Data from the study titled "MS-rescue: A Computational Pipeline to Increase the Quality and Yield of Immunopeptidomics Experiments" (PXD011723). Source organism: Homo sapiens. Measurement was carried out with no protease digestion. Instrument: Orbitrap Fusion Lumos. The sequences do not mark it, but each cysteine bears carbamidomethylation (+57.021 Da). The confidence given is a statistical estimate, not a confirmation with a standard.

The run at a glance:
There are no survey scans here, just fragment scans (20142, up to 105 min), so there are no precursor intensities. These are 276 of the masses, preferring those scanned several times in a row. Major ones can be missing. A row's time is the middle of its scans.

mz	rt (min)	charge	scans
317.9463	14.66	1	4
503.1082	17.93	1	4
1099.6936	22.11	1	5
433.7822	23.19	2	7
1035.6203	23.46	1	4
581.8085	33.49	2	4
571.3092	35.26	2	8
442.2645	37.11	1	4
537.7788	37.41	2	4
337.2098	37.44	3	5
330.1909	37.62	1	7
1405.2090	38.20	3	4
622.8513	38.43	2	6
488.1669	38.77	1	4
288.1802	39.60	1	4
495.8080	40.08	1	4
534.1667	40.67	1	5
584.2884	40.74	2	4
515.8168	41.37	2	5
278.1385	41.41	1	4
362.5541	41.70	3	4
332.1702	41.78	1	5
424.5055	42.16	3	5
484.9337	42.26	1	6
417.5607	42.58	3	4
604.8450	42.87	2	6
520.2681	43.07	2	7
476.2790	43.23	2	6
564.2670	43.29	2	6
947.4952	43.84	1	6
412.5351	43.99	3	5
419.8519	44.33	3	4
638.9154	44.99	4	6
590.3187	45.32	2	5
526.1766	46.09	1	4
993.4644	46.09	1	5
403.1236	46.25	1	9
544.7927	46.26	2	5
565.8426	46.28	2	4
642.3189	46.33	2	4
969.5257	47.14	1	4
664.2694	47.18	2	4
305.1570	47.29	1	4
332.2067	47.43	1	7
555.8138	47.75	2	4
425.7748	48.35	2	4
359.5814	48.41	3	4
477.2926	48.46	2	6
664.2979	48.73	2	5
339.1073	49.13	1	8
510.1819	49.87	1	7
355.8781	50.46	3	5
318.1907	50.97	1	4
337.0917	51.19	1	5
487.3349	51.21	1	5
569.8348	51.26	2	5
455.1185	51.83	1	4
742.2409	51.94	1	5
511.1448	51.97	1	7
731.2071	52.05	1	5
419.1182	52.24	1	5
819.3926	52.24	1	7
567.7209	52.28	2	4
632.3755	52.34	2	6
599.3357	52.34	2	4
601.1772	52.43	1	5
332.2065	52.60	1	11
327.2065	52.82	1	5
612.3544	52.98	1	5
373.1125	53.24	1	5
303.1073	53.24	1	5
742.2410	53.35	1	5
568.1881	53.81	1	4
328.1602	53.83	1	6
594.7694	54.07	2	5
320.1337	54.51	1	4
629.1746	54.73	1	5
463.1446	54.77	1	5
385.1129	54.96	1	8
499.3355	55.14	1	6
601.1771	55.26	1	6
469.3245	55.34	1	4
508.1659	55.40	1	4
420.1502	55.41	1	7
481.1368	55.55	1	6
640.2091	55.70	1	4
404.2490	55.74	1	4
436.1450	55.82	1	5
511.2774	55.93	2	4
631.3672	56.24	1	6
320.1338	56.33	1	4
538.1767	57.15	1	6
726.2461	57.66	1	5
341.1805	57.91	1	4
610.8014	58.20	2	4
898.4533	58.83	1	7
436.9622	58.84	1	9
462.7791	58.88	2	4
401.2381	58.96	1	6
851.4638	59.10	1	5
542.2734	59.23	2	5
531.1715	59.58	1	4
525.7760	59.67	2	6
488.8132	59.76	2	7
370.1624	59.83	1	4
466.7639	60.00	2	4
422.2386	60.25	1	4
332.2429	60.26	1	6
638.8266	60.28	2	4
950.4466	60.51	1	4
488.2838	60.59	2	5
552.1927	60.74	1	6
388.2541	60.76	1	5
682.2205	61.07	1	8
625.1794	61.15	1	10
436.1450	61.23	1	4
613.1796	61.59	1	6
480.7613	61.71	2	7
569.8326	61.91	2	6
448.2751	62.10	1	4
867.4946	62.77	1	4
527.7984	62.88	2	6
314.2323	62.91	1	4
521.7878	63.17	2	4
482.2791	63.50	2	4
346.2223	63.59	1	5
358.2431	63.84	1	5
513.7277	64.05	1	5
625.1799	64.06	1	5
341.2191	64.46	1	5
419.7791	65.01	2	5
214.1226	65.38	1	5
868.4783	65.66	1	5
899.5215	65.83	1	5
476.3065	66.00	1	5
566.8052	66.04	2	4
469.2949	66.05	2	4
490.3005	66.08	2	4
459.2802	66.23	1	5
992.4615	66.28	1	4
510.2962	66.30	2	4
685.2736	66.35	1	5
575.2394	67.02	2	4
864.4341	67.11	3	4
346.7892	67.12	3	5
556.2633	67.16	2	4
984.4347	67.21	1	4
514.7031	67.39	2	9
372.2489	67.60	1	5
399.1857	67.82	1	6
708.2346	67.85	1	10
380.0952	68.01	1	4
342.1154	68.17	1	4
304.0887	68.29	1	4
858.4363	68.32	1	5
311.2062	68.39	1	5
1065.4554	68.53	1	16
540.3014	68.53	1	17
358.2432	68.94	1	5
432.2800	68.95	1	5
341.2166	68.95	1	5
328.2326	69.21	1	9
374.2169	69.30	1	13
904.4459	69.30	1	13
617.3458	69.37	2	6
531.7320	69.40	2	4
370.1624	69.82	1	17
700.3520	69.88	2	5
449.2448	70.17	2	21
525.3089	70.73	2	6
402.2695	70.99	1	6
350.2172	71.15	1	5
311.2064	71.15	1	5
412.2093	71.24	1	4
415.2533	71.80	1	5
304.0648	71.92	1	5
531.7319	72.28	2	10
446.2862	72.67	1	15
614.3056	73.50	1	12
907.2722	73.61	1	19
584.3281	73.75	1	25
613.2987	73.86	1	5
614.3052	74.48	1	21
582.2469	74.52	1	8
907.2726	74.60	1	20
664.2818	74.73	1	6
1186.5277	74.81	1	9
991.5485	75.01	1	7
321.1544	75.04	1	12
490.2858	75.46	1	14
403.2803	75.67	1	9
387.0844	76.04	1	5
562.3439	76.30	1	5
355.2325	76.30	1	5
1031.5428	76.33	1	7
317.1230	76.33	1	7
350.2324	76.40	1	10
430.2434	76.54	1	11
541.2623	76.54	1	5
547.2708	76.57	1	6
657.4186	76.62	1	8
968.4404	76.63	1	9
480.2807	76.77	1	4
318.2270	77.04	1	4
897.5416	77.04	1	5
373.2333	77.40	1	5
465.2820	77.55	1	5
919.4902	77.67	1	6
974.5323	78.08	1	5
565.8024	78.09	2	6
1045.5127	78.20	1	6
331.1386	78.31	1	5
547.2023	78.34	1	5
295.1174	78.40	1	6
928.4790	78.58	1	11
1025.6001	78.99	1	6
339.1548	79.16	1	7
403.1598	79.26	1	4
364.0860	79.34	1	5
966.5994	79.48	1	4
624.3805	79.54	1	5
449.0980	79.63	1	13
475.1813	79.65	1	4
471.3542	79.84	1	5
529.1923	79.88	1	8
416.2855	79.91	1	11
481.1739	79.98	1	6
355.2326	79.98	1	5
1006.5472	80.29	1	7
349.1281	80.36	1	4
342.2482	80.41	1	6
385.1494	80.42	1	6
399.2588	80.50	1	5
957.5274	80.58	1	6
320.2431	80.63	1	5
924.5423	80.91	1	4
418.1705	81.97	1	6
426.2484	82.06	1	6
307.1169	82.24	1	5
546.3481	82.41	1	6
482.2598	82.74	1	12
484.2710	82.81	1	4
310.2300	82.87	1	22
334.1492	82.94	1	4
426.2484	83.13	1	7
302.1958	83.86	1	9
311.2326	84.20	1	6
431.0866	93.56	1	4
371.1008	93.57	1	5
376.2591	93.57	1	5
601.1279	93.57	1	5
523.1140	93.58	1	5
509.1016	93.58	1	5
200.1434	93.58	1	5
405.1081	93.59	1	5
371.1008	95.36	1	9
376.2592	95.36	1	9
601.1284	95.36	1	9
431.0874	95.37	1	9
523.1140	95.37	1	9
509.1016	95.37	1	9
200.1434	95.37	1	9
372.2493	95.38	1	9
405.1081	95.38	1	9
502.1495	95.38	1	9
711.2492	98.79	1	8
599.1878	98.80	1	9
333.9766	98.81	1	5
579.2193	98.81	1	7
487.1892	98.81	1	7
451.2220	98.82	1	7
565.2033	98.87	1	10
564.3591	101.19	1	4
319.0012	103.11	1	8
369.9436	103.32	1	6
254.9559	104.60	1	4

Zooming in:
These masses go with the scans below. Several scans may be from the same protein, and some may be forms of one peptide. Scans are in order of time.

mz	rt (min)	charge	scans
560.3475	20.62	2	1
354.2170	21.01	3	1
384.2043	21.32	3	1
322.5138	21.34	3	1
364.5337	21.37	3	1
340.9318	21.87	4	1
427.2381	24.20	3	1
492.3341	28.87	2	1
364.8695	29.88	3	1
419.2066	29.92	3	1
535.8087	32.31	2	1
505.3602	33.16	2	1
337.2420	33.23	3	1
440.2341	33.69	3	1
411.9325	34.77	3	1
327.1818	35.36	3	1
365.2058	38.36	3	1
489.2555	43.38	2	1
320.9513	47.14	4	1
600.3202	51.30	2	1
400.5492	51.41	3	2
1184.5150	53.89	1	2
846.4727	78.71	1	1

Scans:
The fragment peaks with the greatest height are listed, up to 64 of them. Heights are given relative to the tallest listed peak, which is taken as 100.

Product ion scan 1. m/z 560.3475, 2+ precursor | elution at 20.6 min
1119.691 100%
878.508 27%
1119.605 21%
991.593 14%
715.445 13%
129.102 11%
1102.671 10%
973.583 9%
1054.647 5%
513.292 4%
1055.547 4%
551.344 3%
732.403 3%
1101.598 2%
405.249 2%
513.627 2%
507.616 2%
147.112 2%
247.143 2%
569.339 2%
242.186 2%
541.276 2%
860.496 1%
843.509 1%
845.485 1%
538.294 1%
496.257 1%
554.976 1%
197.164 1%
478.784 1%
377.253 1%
Candidate: KIYPKNTKK (almost certain)
Protein: ATPase family AAA domain-containing protein 5 (ATAD5, Q96QE3)
Marked peaks:
y1-H2O: 129.102
y1: 147.112
b2: 242.186
a3: 377.253
b3: 405.249
b8-NH3++: 478.784
prec-H2O++: 551.344
internal PKNTK: 569.339
y6: 715.445
b7: 845.485
y7-H2O: 860.496
y7: 878.508
b8: 973.583
y8: 991.593
prec: 1119.691

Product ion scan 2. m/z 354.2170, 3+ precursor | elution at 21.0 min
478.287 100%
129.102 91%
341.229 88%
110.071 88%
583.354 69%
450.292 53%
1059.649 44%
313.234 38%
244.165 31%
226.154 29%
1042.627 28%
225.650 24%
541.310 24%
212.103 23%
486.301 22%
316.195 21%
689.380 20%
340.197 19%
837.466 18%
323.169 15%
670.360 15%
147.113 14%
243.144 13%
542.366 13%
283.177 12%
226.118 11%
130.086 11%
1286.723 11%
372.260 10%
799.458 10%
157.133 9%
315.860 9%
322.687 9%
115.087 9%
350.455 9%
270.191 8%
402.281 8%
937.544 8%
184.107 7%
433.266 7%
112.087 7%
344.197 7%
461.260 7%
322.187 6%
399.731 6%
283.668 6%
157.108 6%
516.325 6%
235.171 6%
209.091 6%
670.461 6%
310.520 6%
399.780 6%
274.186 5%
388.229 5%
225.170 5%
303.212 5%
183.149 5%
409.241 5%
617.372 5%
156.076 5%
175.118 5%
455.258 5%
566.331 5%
Candidate: RLAHPNKPK (almost certain)
Protein: Jupiter microtubule associated homolog 2 (JPT2, Q9H910)
Marked peaks:
H immonium: 110.071
R-NH3 immonium: 112.087
y1-H2O: 129.102
y1-NH3: 130.086
y1: 147.113
internal PN-CO: 184.107
internal PN: 212.103
y2-H2O: 226.154
internal NK: 243.144
y2: 244.165
b2: 270.191
y5-NH3++: 283.668
a3: 313.234
internal LAH: 322.187
internal PNK: 340.197
b3: 341.229
y3: 372.260
b7++: 409.241
a4: 450.292
b4-NH3: 461.260
b4: 478.287
y4: 486.301
y5-NH3: 566.331
y5: 583.354
b6: 689.380

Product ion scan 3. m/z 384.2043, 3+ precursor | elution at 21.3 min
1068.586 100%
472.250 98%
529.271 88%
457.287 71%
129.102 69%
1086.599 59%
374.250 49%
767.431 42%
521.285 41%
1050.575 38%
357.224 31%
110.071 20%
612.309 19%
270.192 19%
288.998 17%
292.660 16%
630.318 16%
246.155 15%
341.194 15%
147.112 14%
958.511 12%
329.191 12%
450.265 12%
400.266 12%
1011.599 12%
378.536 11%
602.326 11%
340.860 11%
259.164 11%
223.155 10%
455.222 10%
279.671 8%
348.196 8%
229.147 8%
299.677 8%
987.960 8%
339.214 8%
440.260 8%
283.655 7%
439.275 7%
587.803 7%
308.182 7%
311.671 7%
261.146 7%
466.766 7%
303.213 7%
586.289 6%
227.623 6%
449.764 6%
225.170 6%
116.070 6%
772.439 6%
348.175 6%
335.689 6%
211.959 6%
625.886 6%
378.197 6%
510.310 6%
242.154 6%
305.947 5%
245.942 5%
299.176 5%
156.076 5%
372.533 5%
Candidate: RLSDGTM[Oxidation]ARK (almost certain)
Protein: DNA (cytosine-5)-methyltransferase 1 (DNMT1, P26358)
Marked peaks:
y1-H2O: 129.102
y1: 147.112
b4-H2O++: 227.623
y4-CH4SO++: 229.147
y4++: 261.146
b2: 270.192
y5-CH4SO++: 279.671
y2: 303.213
y5++: 311.671
b3-H2O: 339.214
b3: 357.224
y3: 374.250
prec-H2O+++: 378.197
b4-NH3: 455.222
y4-CH4SO: 457.287
b4: 472.250
y4: 521.285
b5: 529.271
a6: 602.326
b6-H2O: 612.309
b6: 630.318

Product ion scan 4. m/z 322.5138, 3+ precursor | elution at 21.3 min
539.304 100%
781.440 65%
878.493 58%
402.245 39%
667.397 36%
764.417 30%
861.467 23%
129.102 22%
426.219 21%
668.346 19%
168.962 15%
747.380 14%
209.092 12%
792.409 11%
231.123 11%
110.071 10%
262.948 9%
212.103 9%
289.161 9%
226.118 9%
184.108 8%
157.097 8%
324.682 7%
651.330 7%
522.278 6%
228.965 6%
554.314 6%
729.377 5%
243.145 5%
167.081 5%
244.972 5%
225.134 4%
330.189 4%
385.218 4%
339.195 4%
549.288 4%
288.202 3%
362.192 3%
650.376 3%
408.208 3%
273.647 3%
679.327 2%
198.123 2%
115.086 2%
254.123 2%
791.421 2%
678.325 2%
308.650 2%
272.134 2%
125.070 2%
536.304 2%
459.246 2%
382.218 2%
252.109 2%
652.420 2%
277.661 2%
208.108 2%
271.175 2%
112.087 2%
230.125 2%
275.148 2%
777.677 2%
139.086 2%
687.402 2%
Candidate: SPNKHNRL (almost certain)
Protein: Elongation factor 2 (EEF2, P13639)
Marked peaks:
H immonium: 110.071
R-NH3 immonium: 112.087
a2: 157.097
b2-H2O: 167.081
internal PN-CO: 184.108
internal PN: 212.103
internal NK: 243.145
internal HN: 252.109
y2-NH3: 271.175
y2: 288.202
y3-NH3: 385.218
y3: 402.245
internal HNR: 408.208
y4-NH3: 522.278
internal KHNR: 536.304
y4: 539.304
y5-NH3: 650.376
y5: 667.397
b6: 678.325
y6-NH3: 764.417
y6: 781.440
y7-NH3: 861.467
y7: 878.493

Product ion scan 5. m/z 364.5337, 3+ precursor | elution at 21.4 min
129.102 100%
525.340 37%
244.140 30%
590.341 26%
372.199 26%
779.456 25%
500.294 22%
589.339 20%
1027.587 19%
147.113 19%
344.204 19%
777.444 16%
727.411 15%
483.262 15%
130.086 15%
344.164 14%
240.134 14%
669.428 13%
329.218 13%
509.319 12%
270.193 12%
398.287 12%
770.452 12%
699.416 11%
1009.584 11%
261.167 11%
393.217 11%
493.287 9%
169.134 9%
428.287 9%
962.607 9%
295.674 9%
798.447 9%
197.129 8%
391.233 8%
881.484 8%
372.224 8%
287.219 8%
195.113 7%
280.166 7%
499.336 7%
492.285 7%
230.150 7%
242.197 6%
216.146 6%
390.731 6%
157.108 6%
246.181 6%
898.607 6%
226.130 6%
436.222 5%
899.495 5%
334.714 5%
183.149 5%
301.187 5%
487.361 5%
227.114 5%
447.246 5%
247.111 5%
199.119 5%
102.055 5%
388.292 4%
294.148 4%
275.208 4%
Candidate: RLKEEAAM[Oxidation]K (highly likely)
Protein: Protein FAM162A (FAM162A, Q96A26)
Marked peaks:
E immonium: 102.055
y1-H2O: 129.102
y1-NH3: 130.086
y1: 147.113
y2-CH4SO: 230.150
a2: 242.197
b2: 270.193
y2: 294.148
y3-CH4SO: 301.187
y4-CH4SO: 372.224
b3: 398.287
y4: 436.222
b4-H2O: 509.319
a6: 699.416
b6: 727.411
a7: 770.452
b7: 798.447
b8-CH4SO: 881.484
Likely also present: RSQKPVM[Oxidation]VK, charge 3, m/z 363.55; its peaks: b2 244.140, y2 246.181, b3 372.199, y3 393.217, y4 492.285, b4 500.294, y5 589.339

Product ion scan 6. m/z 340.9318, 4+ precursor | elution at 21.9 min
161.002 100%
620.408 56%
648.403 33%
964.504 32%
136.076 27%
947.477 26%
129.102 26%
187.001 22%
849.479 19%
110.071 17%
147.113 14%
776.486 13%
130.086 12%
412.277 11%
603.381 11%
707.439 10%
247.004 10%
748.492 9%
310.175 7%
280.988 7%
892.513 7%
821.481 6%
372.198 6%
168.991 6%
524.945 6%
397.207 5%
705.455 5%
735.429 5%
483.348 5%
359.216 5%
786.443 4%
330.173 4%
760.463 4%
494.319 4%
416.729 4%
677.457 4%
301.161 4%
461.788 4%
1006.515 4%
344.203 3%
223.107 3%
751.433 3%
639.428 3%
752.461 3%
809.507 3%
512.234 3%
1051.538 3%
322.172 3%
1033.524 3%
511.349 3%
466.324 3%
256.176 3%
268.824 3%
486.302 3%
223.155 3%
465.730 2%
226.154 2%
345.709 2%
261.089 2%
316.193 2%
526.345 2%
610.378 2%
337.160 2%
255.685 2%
Candidate: RVRVHSNDSYK (almost certain)
Protein: WD repeat-containing protein 89 (WDR89, Q96FK6)
Marked peaks:
H immonium: 110.071
y1-H2O: 129.102
y1-NH3: 130.086
Y immonium: 136.076
y1: 147.113
b2: 256.176
y2: 310.175
b5-NH3++: 316.193
b8+++: 322.172
b6-H2O++: 359.216
y3: 397.207
b3: 412.277
b7-NH3++: 416.729
a4: 483.348
b4-NH3: 494.319
b4: 511.349
y4: 512.234
a5: 620.408
b5: 648.403
a6: 707.439
b6: 735.429
a7: 821.481
b7: 849.479
b8-NH3: 947.477
b8: 964.504
b9-H2O: 1033.524
b9: 1051.538

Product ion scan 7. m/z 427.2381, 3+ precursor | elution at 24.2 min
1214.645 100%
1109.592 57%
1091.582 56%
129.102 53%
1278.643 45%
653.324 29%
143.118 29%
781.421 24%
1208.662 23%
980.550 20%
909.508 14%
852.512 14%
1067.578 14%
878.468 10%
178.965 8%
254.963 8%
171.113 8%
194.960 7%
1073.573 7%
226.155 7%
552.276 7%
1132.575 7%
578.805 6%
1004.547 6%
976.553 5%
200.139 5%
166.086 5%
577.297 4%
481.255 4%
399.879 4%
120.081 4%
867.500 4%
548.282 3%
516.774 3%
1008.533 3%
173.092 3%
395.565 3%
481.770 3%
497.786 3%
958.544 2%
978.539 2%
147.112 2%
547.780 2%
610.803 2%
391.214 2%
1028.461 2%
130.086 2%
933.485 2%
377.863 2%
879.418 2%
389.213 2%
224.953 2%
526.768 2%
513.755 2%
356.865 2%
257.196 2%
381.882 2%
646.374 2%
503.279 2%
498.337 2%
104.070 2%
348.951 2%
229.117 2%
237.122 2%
Candidate: AVEAKKTYVRD (almost certain)
Protein: Elongation factor Tu, mitochondrial (TUFM, P49411)
Marked peaks:
a2: 143.118
b2: 171.113
internal AK: 200.139
internal VE: 229.117
internal KK: 257.196
y3: 389.213
y6++: 391.214
y8-H2O++: 481.770
y4: 552.276
y5: 653.324
y6: 781.421
y7: 909.508
y8: 980.550
y9-H2O: 1091.582
y9: 1109.592
y10: 1208.662

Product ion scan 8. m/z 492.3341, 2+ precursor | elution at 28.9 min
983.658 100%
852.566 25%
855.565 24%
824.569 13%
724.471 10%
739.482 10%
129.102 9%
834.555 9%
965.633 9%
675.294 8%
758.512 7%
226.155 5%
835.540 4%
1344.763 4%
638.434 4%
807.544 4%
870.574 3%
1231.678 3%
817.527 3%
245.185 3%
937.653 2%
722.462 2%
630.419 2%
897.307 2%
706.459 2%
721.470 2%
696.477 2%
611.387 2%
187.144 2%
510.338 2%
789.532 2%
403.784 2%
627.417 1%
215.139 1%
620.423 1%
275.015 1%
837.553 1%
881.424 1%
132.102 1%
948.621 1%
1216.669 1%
Candidate: KPKGKVTIL (almost certain)
Protein: Methyl-CpG-binding domain protein 4 (MBD4, O95243)
Marked peaks:
y1: 132.102
b2: 226.155
y2: 245.185
internal PKGKV: 510.338
internal PKGKVT: 611.387
b6-H2O: 620.423
y6: 630.419
b6: 638.434
b7-H2O: 721.470
b7-NH3: 722.462
b7: 739.482
y7: 758.512
a8: 824.569
b8-H2O: 834.555
b8-NH3: 835.540
y8-H2O: 837.553
b8: 852.566
y8: 855.565
prec: 983.658

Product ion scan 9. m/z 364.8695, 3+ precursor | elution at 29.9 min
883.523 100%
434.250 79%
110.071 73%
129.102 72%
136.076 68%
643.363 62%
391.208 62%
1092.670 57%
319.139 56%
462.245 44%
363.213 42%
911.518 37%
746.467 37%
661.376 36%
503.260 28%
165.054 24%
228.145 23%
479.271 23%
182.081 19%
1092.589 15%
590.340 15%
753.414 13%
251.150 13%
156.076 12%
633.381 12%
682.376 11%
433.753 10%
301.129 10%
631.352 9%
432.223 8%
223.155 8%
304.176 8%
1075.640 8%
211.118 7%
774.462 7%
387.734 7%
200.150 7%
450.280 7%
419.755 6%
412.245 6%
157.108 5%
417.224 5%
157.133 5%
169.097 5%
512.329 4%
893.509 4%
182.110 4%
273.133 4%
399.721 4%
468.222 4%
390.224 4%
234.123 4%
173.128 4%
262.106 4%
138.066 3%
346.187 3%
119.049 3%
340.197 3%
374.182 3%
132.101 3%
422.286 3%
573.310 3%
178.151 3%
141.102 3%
Candidate: RAYAKALHY (almost certain)
Protein: Serine/threonine-protein kinase mTOR (MTOR, P42345)
Marked peaks:
H immonium: 110.071
Y immonium: 136.076
y1: 182.081
a2: 200.150
b2-NH3: 211.118
internal LH-CO: 223.155
b2: 228.145
internal LH: 251.150
y2-H2O: 301.129
y2: 319.139
a3: 363.213
b3-NH3: 374.182
b7++: 387.734
b3: 391.208
y3: 432.223
a4: 434.250
internal KALH: 450.280
b4: 462.245
y4: 503.260
b5-NH3: 573.310
b5: 590.340
y5: 631.352
a6: 633.381
b6-H2O: 643.363
b6: 661.376
a7: 746.467
b7: 774.462
a8: 883.523
b8-H2O: 893.509
b8: 911.518
prec: 1092.589

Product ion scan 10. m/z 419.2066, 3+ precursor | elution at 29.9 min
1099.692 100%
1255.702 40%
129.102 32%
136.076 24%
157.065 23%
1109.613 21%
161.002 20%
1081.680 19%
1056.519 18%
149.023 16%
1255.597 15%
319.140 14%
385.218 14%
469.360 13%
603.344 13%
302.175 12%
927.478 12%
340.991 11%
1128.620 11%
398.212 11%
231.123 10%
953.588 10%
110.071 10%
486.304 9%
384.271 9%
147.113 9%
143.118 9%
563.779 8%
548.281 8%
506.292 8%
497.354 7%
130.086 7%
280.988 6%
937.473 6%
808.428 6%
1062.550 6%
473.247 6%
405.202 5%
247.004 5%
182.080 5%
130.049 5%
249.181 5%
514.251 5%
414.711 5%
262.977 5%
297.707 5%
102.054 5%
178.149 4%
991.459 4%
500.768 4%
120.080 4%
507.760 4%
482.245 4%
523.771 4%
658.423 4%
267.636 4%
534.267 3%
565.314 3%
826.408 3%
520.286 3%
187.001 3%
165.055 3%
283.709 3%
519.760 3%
Candidate: [Acetyl]-SVRYSSSKHY (almost certain)
Protein: Keratin, type I cytoskeletal 10 (KRT10, P13645) (or a close relative)
Marked peaks:
a1: 102.054
H immonium: 110.071
b1: 130.049
Y immonium: 136.076
y1: 182.080
y4++: 267.636
y2: 319.140
b3: 385.218
y8++: 514.251
a4: 520.286
y4: 534.267
b4: 548.281
y9++: 563.779
b8: 937.473
b9-H2O: 1056.519
prec: 1255.597

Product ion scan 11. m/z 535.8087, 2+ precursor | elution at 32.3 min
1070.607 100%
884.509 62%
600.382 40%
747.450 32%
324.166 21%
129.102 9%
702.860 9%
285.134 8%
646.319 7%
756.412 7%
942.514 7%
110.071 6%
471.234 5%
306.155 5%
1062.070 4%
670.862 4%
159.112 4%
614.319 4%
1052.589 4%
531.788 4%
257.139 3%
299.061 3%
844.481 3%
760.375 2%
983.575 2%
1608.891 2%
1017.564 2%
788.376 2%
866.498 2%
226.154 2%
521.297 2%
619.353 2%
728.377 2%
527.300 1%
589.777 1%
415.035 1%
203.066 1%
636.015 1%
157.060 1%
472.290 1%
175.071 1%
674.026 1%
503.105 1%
Candidate: SVHFPLRSK (almost certain)
Protein: Bridge-like lipid transfer protein family member 1 (BLTP1, Q2LD37)
Marked peaks:
H immonium: 110.071
y1-H2O: 129.102
a2: 159.112
internal HF-CO: 257.139
internal HF: 285.134
b3-H2O: 306.155
b3: 324.166
b4: 471.234
y5: 600.382
y6: 747.450
y7-H2O: 866.498
y7: 884.509
y8: 983.575
prec: 1070.607

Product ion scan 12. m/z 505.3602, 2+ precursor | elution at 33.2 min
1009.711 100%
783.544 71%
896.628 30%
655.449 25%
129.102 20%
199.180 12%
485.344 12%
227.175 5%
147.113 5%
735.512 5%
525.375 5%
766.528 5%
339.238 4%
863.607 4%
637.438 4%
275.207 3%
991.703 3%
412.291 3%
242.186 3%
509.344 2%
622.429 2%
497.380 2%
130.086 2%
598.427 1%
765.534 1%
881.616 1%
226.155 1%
Candidate: ILKGIPIKK (almost certain)
Protein: Methyl-CpG-binding domain protein 4 (MBD4, O95243)
Marked peaks:
y1-H2O: 129.102
y1-NH3: 130.086
y1: 147.113
a2: 199.180
b2: 227.175
internal LK: 242.186
y2: 275.207
internal PIK: 339.238
b4: 412.291
y4: 485.344
a5: 497.380
b5: 525.375
y5: 598.427
b6: 622.429
y6: 655.449
b7: 735.512
y7: 783.544
b8: 863.607
y8: 896.628
prec: 1009.711

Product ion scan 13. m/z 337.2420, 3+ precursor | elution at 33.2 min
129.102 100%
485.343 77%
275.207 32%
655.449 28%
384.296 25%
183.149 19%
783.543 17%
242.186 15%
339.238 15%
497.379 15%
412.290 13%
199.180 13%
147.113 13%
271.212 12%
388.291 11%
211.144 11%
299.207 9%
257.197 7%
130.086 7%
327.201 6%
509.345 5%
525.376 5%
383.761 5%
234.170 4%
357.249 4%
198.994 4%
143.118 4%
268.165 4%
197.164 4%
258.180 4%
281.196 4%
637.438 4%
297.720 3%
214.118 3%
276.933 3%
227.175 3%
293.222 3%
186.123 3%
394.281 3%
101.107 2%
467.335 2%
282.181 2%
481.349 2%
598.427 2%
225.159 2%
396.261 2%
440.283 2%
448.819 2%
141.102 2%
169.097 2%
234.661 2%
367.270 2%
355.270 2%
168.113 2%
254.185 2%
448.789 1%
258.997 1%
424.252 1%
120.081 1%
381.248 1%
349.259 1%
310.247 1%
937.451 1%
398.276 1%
Same neutral mass as scan 12, at another charge and at about the same time. Shared peaks include that scan's b4, b5, y1, y2, y4, y5, y6 and y7.
Candidate: ILKGIPIKK (almost certain)
Protein: Methyl-CpG-binding domain protein 4 (MBD4, O95243)
Marked peaks:
K immonium: 101.107
y1-H2O: 129.102
y1-NH3: 130.086
y1: 147.113
internal IP-CO: 183.149
internal KG: 186.123
a2: 199.180
internal IP: 211.144
b2: 227.175
y4-NH3++: 234.661
internal LK: 242.186
b5-H2O++: 254.185
y2-H2O: 257.197
y2-NH3: 258.180
internal GIP: 268.165
y2: 275.207
internal LKG: 299.207
internal PIK: 339.238
b3: 355.270
internal GIPI: 381.248
y7-NH3++: 383.761
a4: 384.296
y3: 388.291
b4-H2O: 394.281
internal KGIP: 396.261
b4: 412.290
y8++: 448.819
y4-H2O: 467.335
y4: 485.343
a5: 497.379
b5: 525.376
y5: 598.427
y6: 655.449
y7: 783.543

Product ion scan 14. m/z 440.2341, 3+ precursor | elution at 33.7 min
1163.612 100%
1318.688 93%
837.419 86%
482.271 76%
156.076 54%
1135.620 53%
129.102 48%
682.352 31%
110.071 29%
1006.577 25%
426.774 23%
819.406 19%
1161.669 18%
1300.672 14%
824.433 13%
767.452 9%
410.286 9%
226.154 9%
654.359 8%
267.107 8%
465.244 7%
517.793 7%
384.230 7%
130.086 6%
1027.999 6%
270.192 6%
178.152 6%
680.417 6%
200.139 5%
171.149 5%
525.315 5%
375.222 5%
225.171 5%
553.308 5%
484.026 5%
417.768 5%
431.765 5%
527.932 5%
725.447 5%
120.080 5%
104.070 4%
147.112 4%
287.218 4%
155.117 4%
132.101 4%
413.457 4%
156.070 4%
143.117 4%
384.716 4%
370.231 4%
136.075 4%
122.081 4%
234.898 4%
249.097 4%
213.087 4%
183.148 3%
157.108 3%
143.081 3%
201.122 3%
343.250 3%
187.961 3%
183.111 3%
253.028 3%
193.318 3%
Candidate: RLPDERGPLEH (almost certain)
Protein: Insulin-like growth factor-binding protein 2 (IGFBP2, P18065)
Marked peaks:
H immonium: 110.071
y1: 156.076
internal PD: 213.087
y2-H2O: 267.107
b2: 270.192
b4-NH3: 465.244
b4: 482.271
b9++: 517.793
y7-H2O: 819.406
b7: 824.433
y7: 837.419
a10: 1135.620
b10: 1163.612
prec: 1318.688

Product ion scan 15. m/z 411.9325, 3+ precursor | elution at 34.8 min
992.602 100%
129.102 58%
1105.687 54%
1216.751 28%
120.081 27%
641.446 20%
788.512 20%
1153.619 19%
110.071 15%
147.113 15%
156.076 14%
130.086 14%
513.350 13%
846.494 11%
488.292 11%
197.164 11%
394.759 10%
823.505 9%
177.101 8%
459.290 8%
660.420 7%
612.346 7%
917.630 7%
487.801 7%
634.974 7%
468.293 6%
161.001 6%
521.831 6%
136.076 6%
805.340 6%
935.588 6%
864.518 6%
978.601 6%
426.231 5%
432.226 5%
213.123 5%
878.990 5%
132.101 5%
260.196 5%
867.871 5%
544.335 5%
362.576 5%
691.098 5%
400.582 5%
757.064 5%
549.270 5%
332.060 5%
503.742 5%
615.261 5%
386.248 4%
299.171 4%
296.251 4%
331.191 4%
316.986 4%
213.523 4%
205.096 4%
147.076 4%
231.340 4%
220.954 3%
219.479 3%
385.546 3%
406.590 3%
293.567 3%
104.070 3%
Candidate: KIGFFKRPLK (almost certain)
Protein: Integrin alpha-1 (ITGA1, P56199)
Marked peaks:
F immonium: 120.081
y1-H2O: 129.102
y1-NH3: 130.086
y1: 147.113
internal GF-CO: 177.101
internal GF: 205.096
y2: 260.196
y6-NH3++: 386.248
y6++: 394.759
y7++: 468.293
b8++: 487.801
y8-NH3++: 488.292
y4: 513.350
b9++: 544.335
y5: 641.446
y6: 788.512
y7: 935.588
y8: 992.602
y9: 1105.687

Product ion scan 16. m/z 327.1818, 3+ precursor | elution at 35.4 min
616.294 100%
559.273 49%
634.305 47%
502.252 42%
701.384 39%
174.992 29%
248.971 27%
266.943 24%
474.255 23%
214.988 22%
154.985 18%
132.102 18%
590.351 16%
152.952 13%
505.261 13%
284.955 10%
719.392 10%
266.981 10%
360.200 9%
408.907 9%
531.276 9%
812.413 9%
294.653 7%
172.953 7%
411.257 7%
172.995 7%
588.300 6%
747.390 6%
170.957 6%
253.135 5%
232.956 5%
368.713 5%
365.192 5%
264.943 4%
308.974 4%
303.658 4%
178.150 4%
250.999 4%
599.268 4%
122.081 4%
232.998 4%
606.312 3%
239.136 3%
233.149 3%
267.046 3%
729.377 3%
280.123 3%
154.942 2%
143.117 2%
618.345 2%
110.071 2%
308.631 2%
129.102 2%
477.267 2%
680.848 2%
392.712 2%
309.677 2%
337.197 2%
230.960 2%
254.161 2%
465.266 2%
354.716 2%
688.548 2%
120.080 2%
Candidate: TTSSKITEL (highly likely)
Protein: Nucleoprotein TPR (TPR, P12270)
Marked peaks:
y1: 132.102
b5++: 253.135
b6++: 309.677
b7++: 360.200
a5: 477.267
b5: 505.261
a6: 590.351
b6: 618.345
b7-H2O: 701.384
b7: 719.392

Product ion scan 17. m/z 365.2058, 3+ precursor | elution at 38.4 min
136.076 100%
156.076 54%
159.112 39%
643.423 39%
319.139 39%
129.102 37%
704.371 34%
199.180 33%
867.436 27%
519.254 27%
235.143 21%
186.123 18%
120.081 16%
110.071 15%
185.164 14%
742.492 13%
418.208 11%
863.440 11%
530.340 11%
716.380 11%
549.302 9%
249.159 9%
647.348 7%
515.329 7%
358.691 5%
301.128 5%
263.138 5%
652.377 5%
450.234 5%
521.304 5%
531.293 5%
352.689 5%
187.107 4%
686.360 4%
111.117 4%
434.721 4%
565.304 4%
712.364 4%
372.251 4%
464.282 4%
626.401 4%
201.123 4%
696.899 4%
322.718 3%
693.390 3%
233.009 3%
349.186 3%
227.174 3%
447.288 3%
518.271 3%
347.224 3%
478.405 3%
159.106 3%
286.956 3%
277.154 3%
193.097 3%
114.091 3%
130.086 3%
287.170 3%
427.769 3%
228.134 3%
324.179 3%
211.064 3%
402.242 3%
Candidate: LIYGKTVYH (almost certain)
Protein: Tyrosine-protein kinase ZAP-70 (ZAP70, P43403)
Marked peaks:
H immonium: 110.071
Y immonium: 136.076
y1: 156.076
internal GK: 186.123
a2: 199.180
internal TV: 201.123
b2: 227.174
internal VY-CO: 235.143
internal IY-CO: 249.159
internal VY: 263.138
internal IY: 277.154
internal GKT: 287.170
y2-H2O: 301.128
y2: 319.139
y5++: 324.179
internal YGK: 349.186
y6++: 352.689
y3: 418.208
internal YGKT: 450.234
y4: 519.254
y5: 647.348
y6-H2O: 686.360
y6: 704.371
y7: 867.436

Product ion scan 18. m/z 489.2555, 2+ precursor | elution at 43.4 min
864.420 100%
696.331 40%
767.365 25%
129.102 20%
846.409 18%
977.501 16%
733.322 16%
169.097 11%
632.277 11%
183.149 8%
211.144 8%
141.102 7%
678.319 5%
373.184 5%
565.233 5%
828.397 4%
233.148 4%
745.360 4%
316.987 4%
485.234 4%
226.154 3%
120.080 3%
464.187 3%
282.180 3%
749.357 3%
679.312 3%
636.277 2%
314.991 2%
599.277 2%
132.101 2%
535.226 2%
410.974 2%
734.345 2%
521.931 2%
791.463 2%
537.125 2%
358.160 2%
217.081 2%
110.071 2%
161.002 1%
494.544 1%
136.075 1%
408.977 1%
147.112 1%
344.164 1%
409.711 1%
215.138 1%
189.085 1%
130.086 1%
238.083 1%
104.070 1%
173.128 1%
Candidate: LPAPNHDTL (almost certain)
Protein: Rho GTPase-activating protein 27 (ARHGAP27, Q6ZUM4)
Marked peaks:
H immonium: 110.071
y1: 132.101
internal PA-CO: 141.102
internal PA: 169.097
a2: 183.149
internal DT-CO: 189.085
b2: 211.144
y2-H2O: 215.138
internal DT: 217.081
y2: 233.148
b3: 282.180
b7++: 373.184
internal PNHD: 464.187
y4: 485.234
internal PNHDT: 565.233
y5: 599.277
internal PAPNHD: 632.277
y6-H2O: 678.319
y6: 696.331
b7: 745.360
y7-H2O: 749.357
y7: 767.365
b8-H2O: 828.397
b8: 846.409
y8: 864.420
prec: 977.501

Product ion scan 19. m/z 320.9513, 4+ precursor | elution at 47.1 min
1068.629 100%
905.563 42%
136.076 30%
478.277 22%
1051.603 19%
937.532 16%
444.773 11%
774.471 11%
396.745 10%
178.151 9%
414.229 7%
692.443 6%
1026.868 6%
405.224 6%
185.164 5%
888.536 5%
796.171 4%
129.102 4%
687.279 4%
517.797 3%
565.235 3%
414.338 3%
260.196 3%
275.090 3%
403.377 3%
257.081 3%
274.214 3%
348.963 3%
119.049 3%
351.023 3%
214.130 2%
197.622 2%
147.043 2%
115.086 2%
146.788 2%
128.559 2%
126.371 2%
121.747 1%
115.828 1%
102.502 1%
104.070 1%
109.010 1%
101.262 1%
Candidate: VIYGRYLRKL (highly likely)
Protein: ATP-binding cassette sub-family B member 10, mitochondrial (ABCB10, Q9NRK6)
Marked peaks:
Y immonium: 136.076
a2: 185.164
internal GR: 214.130
y2: 260.196
y7-NH3++: 444.773
y5: 692.443
y7-NH3: 888.536
y7: 905.563
y8-NH3: 1051.603
y8: 1068.629

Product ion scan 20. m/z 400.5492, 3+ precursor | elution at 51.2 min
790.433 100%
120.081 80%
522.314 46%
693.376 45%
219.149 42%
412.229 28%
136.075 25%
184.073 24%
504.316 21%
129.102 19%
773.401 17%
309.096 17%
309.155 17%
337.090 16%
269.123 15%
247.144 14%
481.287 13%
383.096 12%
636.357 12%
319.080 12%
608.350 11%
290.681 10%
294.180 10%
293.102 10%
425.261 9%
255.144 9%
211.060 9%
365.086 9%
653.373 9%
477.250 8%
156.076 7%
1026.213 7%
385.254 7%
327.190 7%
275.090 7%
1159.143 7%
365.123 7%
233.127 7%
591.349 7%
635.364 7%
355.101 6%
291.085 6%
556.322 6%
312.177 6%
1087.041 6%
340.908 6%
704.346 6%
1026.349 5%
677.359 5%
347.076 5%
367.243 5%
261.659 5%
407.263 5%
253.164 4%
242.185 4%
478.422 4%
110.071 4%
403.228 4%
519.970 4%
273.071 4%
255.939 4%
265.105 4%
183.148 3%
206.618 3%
Candidate: FVYPGNPLRH (almost certain)
Protein: Constitutive coactivator of peroxisome proliferator-activated receptor gamma (FAM120B, Q96EK7)
Marked peaks:
H immonium: 110.071
F immonium: 120.081
Y immonium: 136.075
y1: 156.076
a2: 219.149
b2: 247.144
y4++: 261.659
internal PGN: 269.123
y2: 312.177
internal PLR: 367.243
y3: 425.261
y8++: 477.250
internal NPLR: 481.287
y4: 522.314
internal PGNPLR: 635.364
y5: 636.357
y6: 693.376
y7-NH3: 773.401
y7: 790.433
Likely also present: SPRAPVSPLKF, charge 3, m/z 400.24; its peaks: y2 294.180, y3 407.263, b4 412.229, y4 504.316, y5 591.349, b6 608.350

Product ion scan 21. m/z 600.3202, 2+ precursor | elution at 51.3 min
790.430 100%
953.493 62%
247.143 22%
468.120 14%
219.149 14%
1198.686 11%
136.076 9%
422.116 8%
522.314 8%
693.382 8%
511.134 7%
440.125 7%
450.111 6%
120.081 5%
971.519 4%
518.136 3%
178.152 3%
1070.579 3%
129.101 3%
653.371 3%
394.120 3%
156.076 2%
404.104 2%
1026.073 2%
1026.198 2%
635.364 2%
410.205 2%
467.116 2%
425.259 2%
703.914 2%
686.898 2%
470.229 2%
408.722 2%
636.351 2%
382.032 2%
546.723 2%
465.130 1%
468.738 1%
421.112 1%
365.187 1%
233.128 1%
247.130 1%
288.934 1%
The same neutral mass as scan 20, in a different charge state and at about the same time. The peaks in common include scan 20's b2, y1, y3, y4, y5, y6 and y7.
Candidate: FVYPGNPLRH (almost certain)
Protein: Constitutive coactivator of peroxisome proliferator-activated receptor gamma (FAM120B, Q96EK7)
Marked peaks:
F immonium: 120.081
Y immonium: 136.076
y1: 156.076
a2: 219.149
b2: 247.143
b3: 410.205
y3: 425.259
y8-NH3++: 468.738
y4: 522.314
internal PGNPLR: 635.364
y5: 636.351
y6: 693.382
y7: 790.430
y8: 953.493

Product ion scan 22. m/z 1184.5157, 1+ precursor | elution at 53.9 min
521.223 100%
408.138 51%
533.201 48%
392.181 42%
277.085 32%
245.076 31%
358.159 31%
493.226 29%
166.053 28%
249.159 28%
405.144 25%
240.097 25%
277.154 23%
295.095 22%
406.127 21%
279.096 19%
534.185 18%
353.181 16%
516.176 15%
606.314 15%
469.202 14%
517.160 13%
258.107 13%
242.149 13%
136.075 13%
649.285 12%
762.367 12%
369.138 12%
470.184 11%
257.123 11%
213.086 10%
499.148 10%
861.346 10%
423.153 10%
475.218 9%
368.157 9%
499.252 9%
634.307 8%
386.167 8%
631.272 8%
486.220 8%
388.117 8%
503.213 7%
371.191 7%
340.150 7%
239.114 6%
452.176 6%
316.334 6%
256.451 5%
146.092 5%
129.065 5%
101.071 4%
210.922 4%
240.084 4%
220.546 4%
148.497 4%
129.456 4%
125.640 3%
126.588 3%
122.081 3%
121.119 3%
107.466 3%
Candidate: IYDEIQQEM[Oxidation] (almost certain)
Protein: DNA-binding protein SATB1 (SATB1, Q01826) (or a close relative)
Marked peaks:
Q immonium: 101.071
Y immonium: 136.075
y1: 166.053
a2: 249.159
y2-H2O: 277.085
b2: 277.154
y2: 295.095
internal DEI-H2O: 340.150
internal EIQ-H2O: 353.181
internal DEI: 358.159
internal QQE-H2O: 368.157
internal EIQ: 371.191
internal QQE: 386.167
b3: 392.181
y3-H2O: 405.144
internal YDE: 408.138
y3: 423.153
internal DEIQ: 486.220
a4: 493.226
internal EIQQ: 499.252
b4-H2O: 503.213
b4: 521.223
y4-H2O: 533.201
y4-NH3: 534.185
a5: 606.314
b5: 634.307
b6: 762.367

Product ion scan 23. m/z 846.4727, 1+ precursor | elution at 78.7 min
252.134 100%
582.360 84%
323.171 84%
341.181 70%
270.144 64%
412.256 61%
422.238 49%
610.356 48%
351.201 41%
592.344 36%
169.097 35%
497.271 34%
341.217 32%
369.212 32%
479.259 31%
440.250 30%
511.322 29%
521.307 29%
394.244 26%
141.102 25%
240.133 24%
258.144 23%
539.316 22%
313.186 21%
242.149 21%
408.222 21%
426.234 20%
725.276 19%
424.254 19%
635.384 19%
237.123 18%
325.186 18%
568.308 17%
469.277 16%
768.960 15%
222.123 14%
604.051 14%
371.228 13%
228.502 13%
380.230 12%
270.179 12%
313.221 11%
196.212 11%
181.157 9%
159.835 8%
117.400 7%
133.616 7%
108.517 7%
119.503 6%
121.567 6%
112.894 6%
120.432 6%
Candidate: APATVGLAF (almost certain)
Protein: Elongin-B (ELOB, Q15370)
Marked peaks:
a2: 141.102
b2: 169.097
y2: 237.123
b3: 240.133
internal GLA: 242.149
internal PAT-H2O: 252.134
internal TVG: 258.144
internal PAT: 270.144
internal VGL: 270.179
a4: 313.186
b4-H2O: 323.171
b4: 341.181
internal VGLA: 341.217
internal PATV: 369.212
internal TVGL: 371.228
a5: 412.256
b5-H2O: 422.238
internal PATVG: 426.234
b5: 440.250
a6: 469.277
b6-H2O: 479.259
b6: 497.271
internal PATVGL: 539.316
a7: 582.360
b7-H2O: 592.344
b7: 610.356

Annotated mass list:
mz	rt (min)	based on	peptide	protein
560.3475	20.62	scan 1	KIYPKNTKK	ATAD5
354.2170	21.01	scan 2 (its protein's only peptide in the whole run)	RLAHPNKPK	JPT2 (rests on one peptide)
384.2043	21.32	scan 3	RLSDGTM[Oxidation]ARK	DNMT1
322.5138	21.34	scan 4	SPNKHNRL	EEF2
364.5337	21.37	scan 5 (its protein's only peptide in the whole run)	RLKEEAAM[Oxidation]K	FAM162A (rests on one peptide)
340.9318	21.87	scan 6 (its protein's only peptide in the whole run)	RVRVHSNDSYK	WDR89 (rests on one peptide)
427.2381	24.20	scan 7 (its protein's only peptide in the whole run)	AVEAKKTYVRD	TUFM (rests on one peptide)
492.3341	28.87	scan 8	KPKGKVTIL	MBD4
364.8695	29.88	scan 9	RAYAKALHY	MTOR
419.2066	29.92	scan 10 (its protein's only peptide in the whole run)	[Acetyl]-SVRYSSSKHY	KRT10 (or a close relative) (rests on one peptide)
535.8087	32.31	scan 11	SVHFPLRSK	BLTP1
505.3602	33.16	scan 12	ILKGIPIKK	MBD4
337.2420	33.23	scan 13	ILKGIPIKK	MBD4
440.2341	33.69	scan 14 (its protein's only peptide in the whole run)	RLPDERGPLEH	IGFBP2 (rests on one peptide)
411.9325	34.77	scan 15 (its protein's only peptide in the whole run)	KIGFFKRPLK	ITGA1 (rests on one peptide)
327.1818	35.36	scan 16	TTSSKITEL	TPR
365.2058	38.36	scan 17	LIYGKTVYH	ZAP70
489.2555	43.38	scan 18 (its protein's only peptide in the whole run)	LPAPNHDTL	ARHGAP27 (rests on one peptide)
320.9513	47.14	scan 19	VIYGRYLRKL	ABCB10
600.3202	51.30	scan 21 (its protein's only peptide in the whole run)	FVYPGNPLRH	FAM120B (rests on one peptide)
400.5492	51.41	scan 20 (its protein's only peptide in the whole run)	FVYPGNPLRH	FAM120B (rests on one peptide)
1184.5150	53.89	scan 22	IYDEIQQEM[Oxidation]	SATB1 (or a close relative)
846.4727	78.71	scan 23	APATVGLAF	ELOB

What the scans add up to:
- Scans 8, 12 and 13: 2 peptides of Methyl-CpG-binding domain protein 4 (MBD4, O95243). These scans cover residues 230-245 of its 580 residues.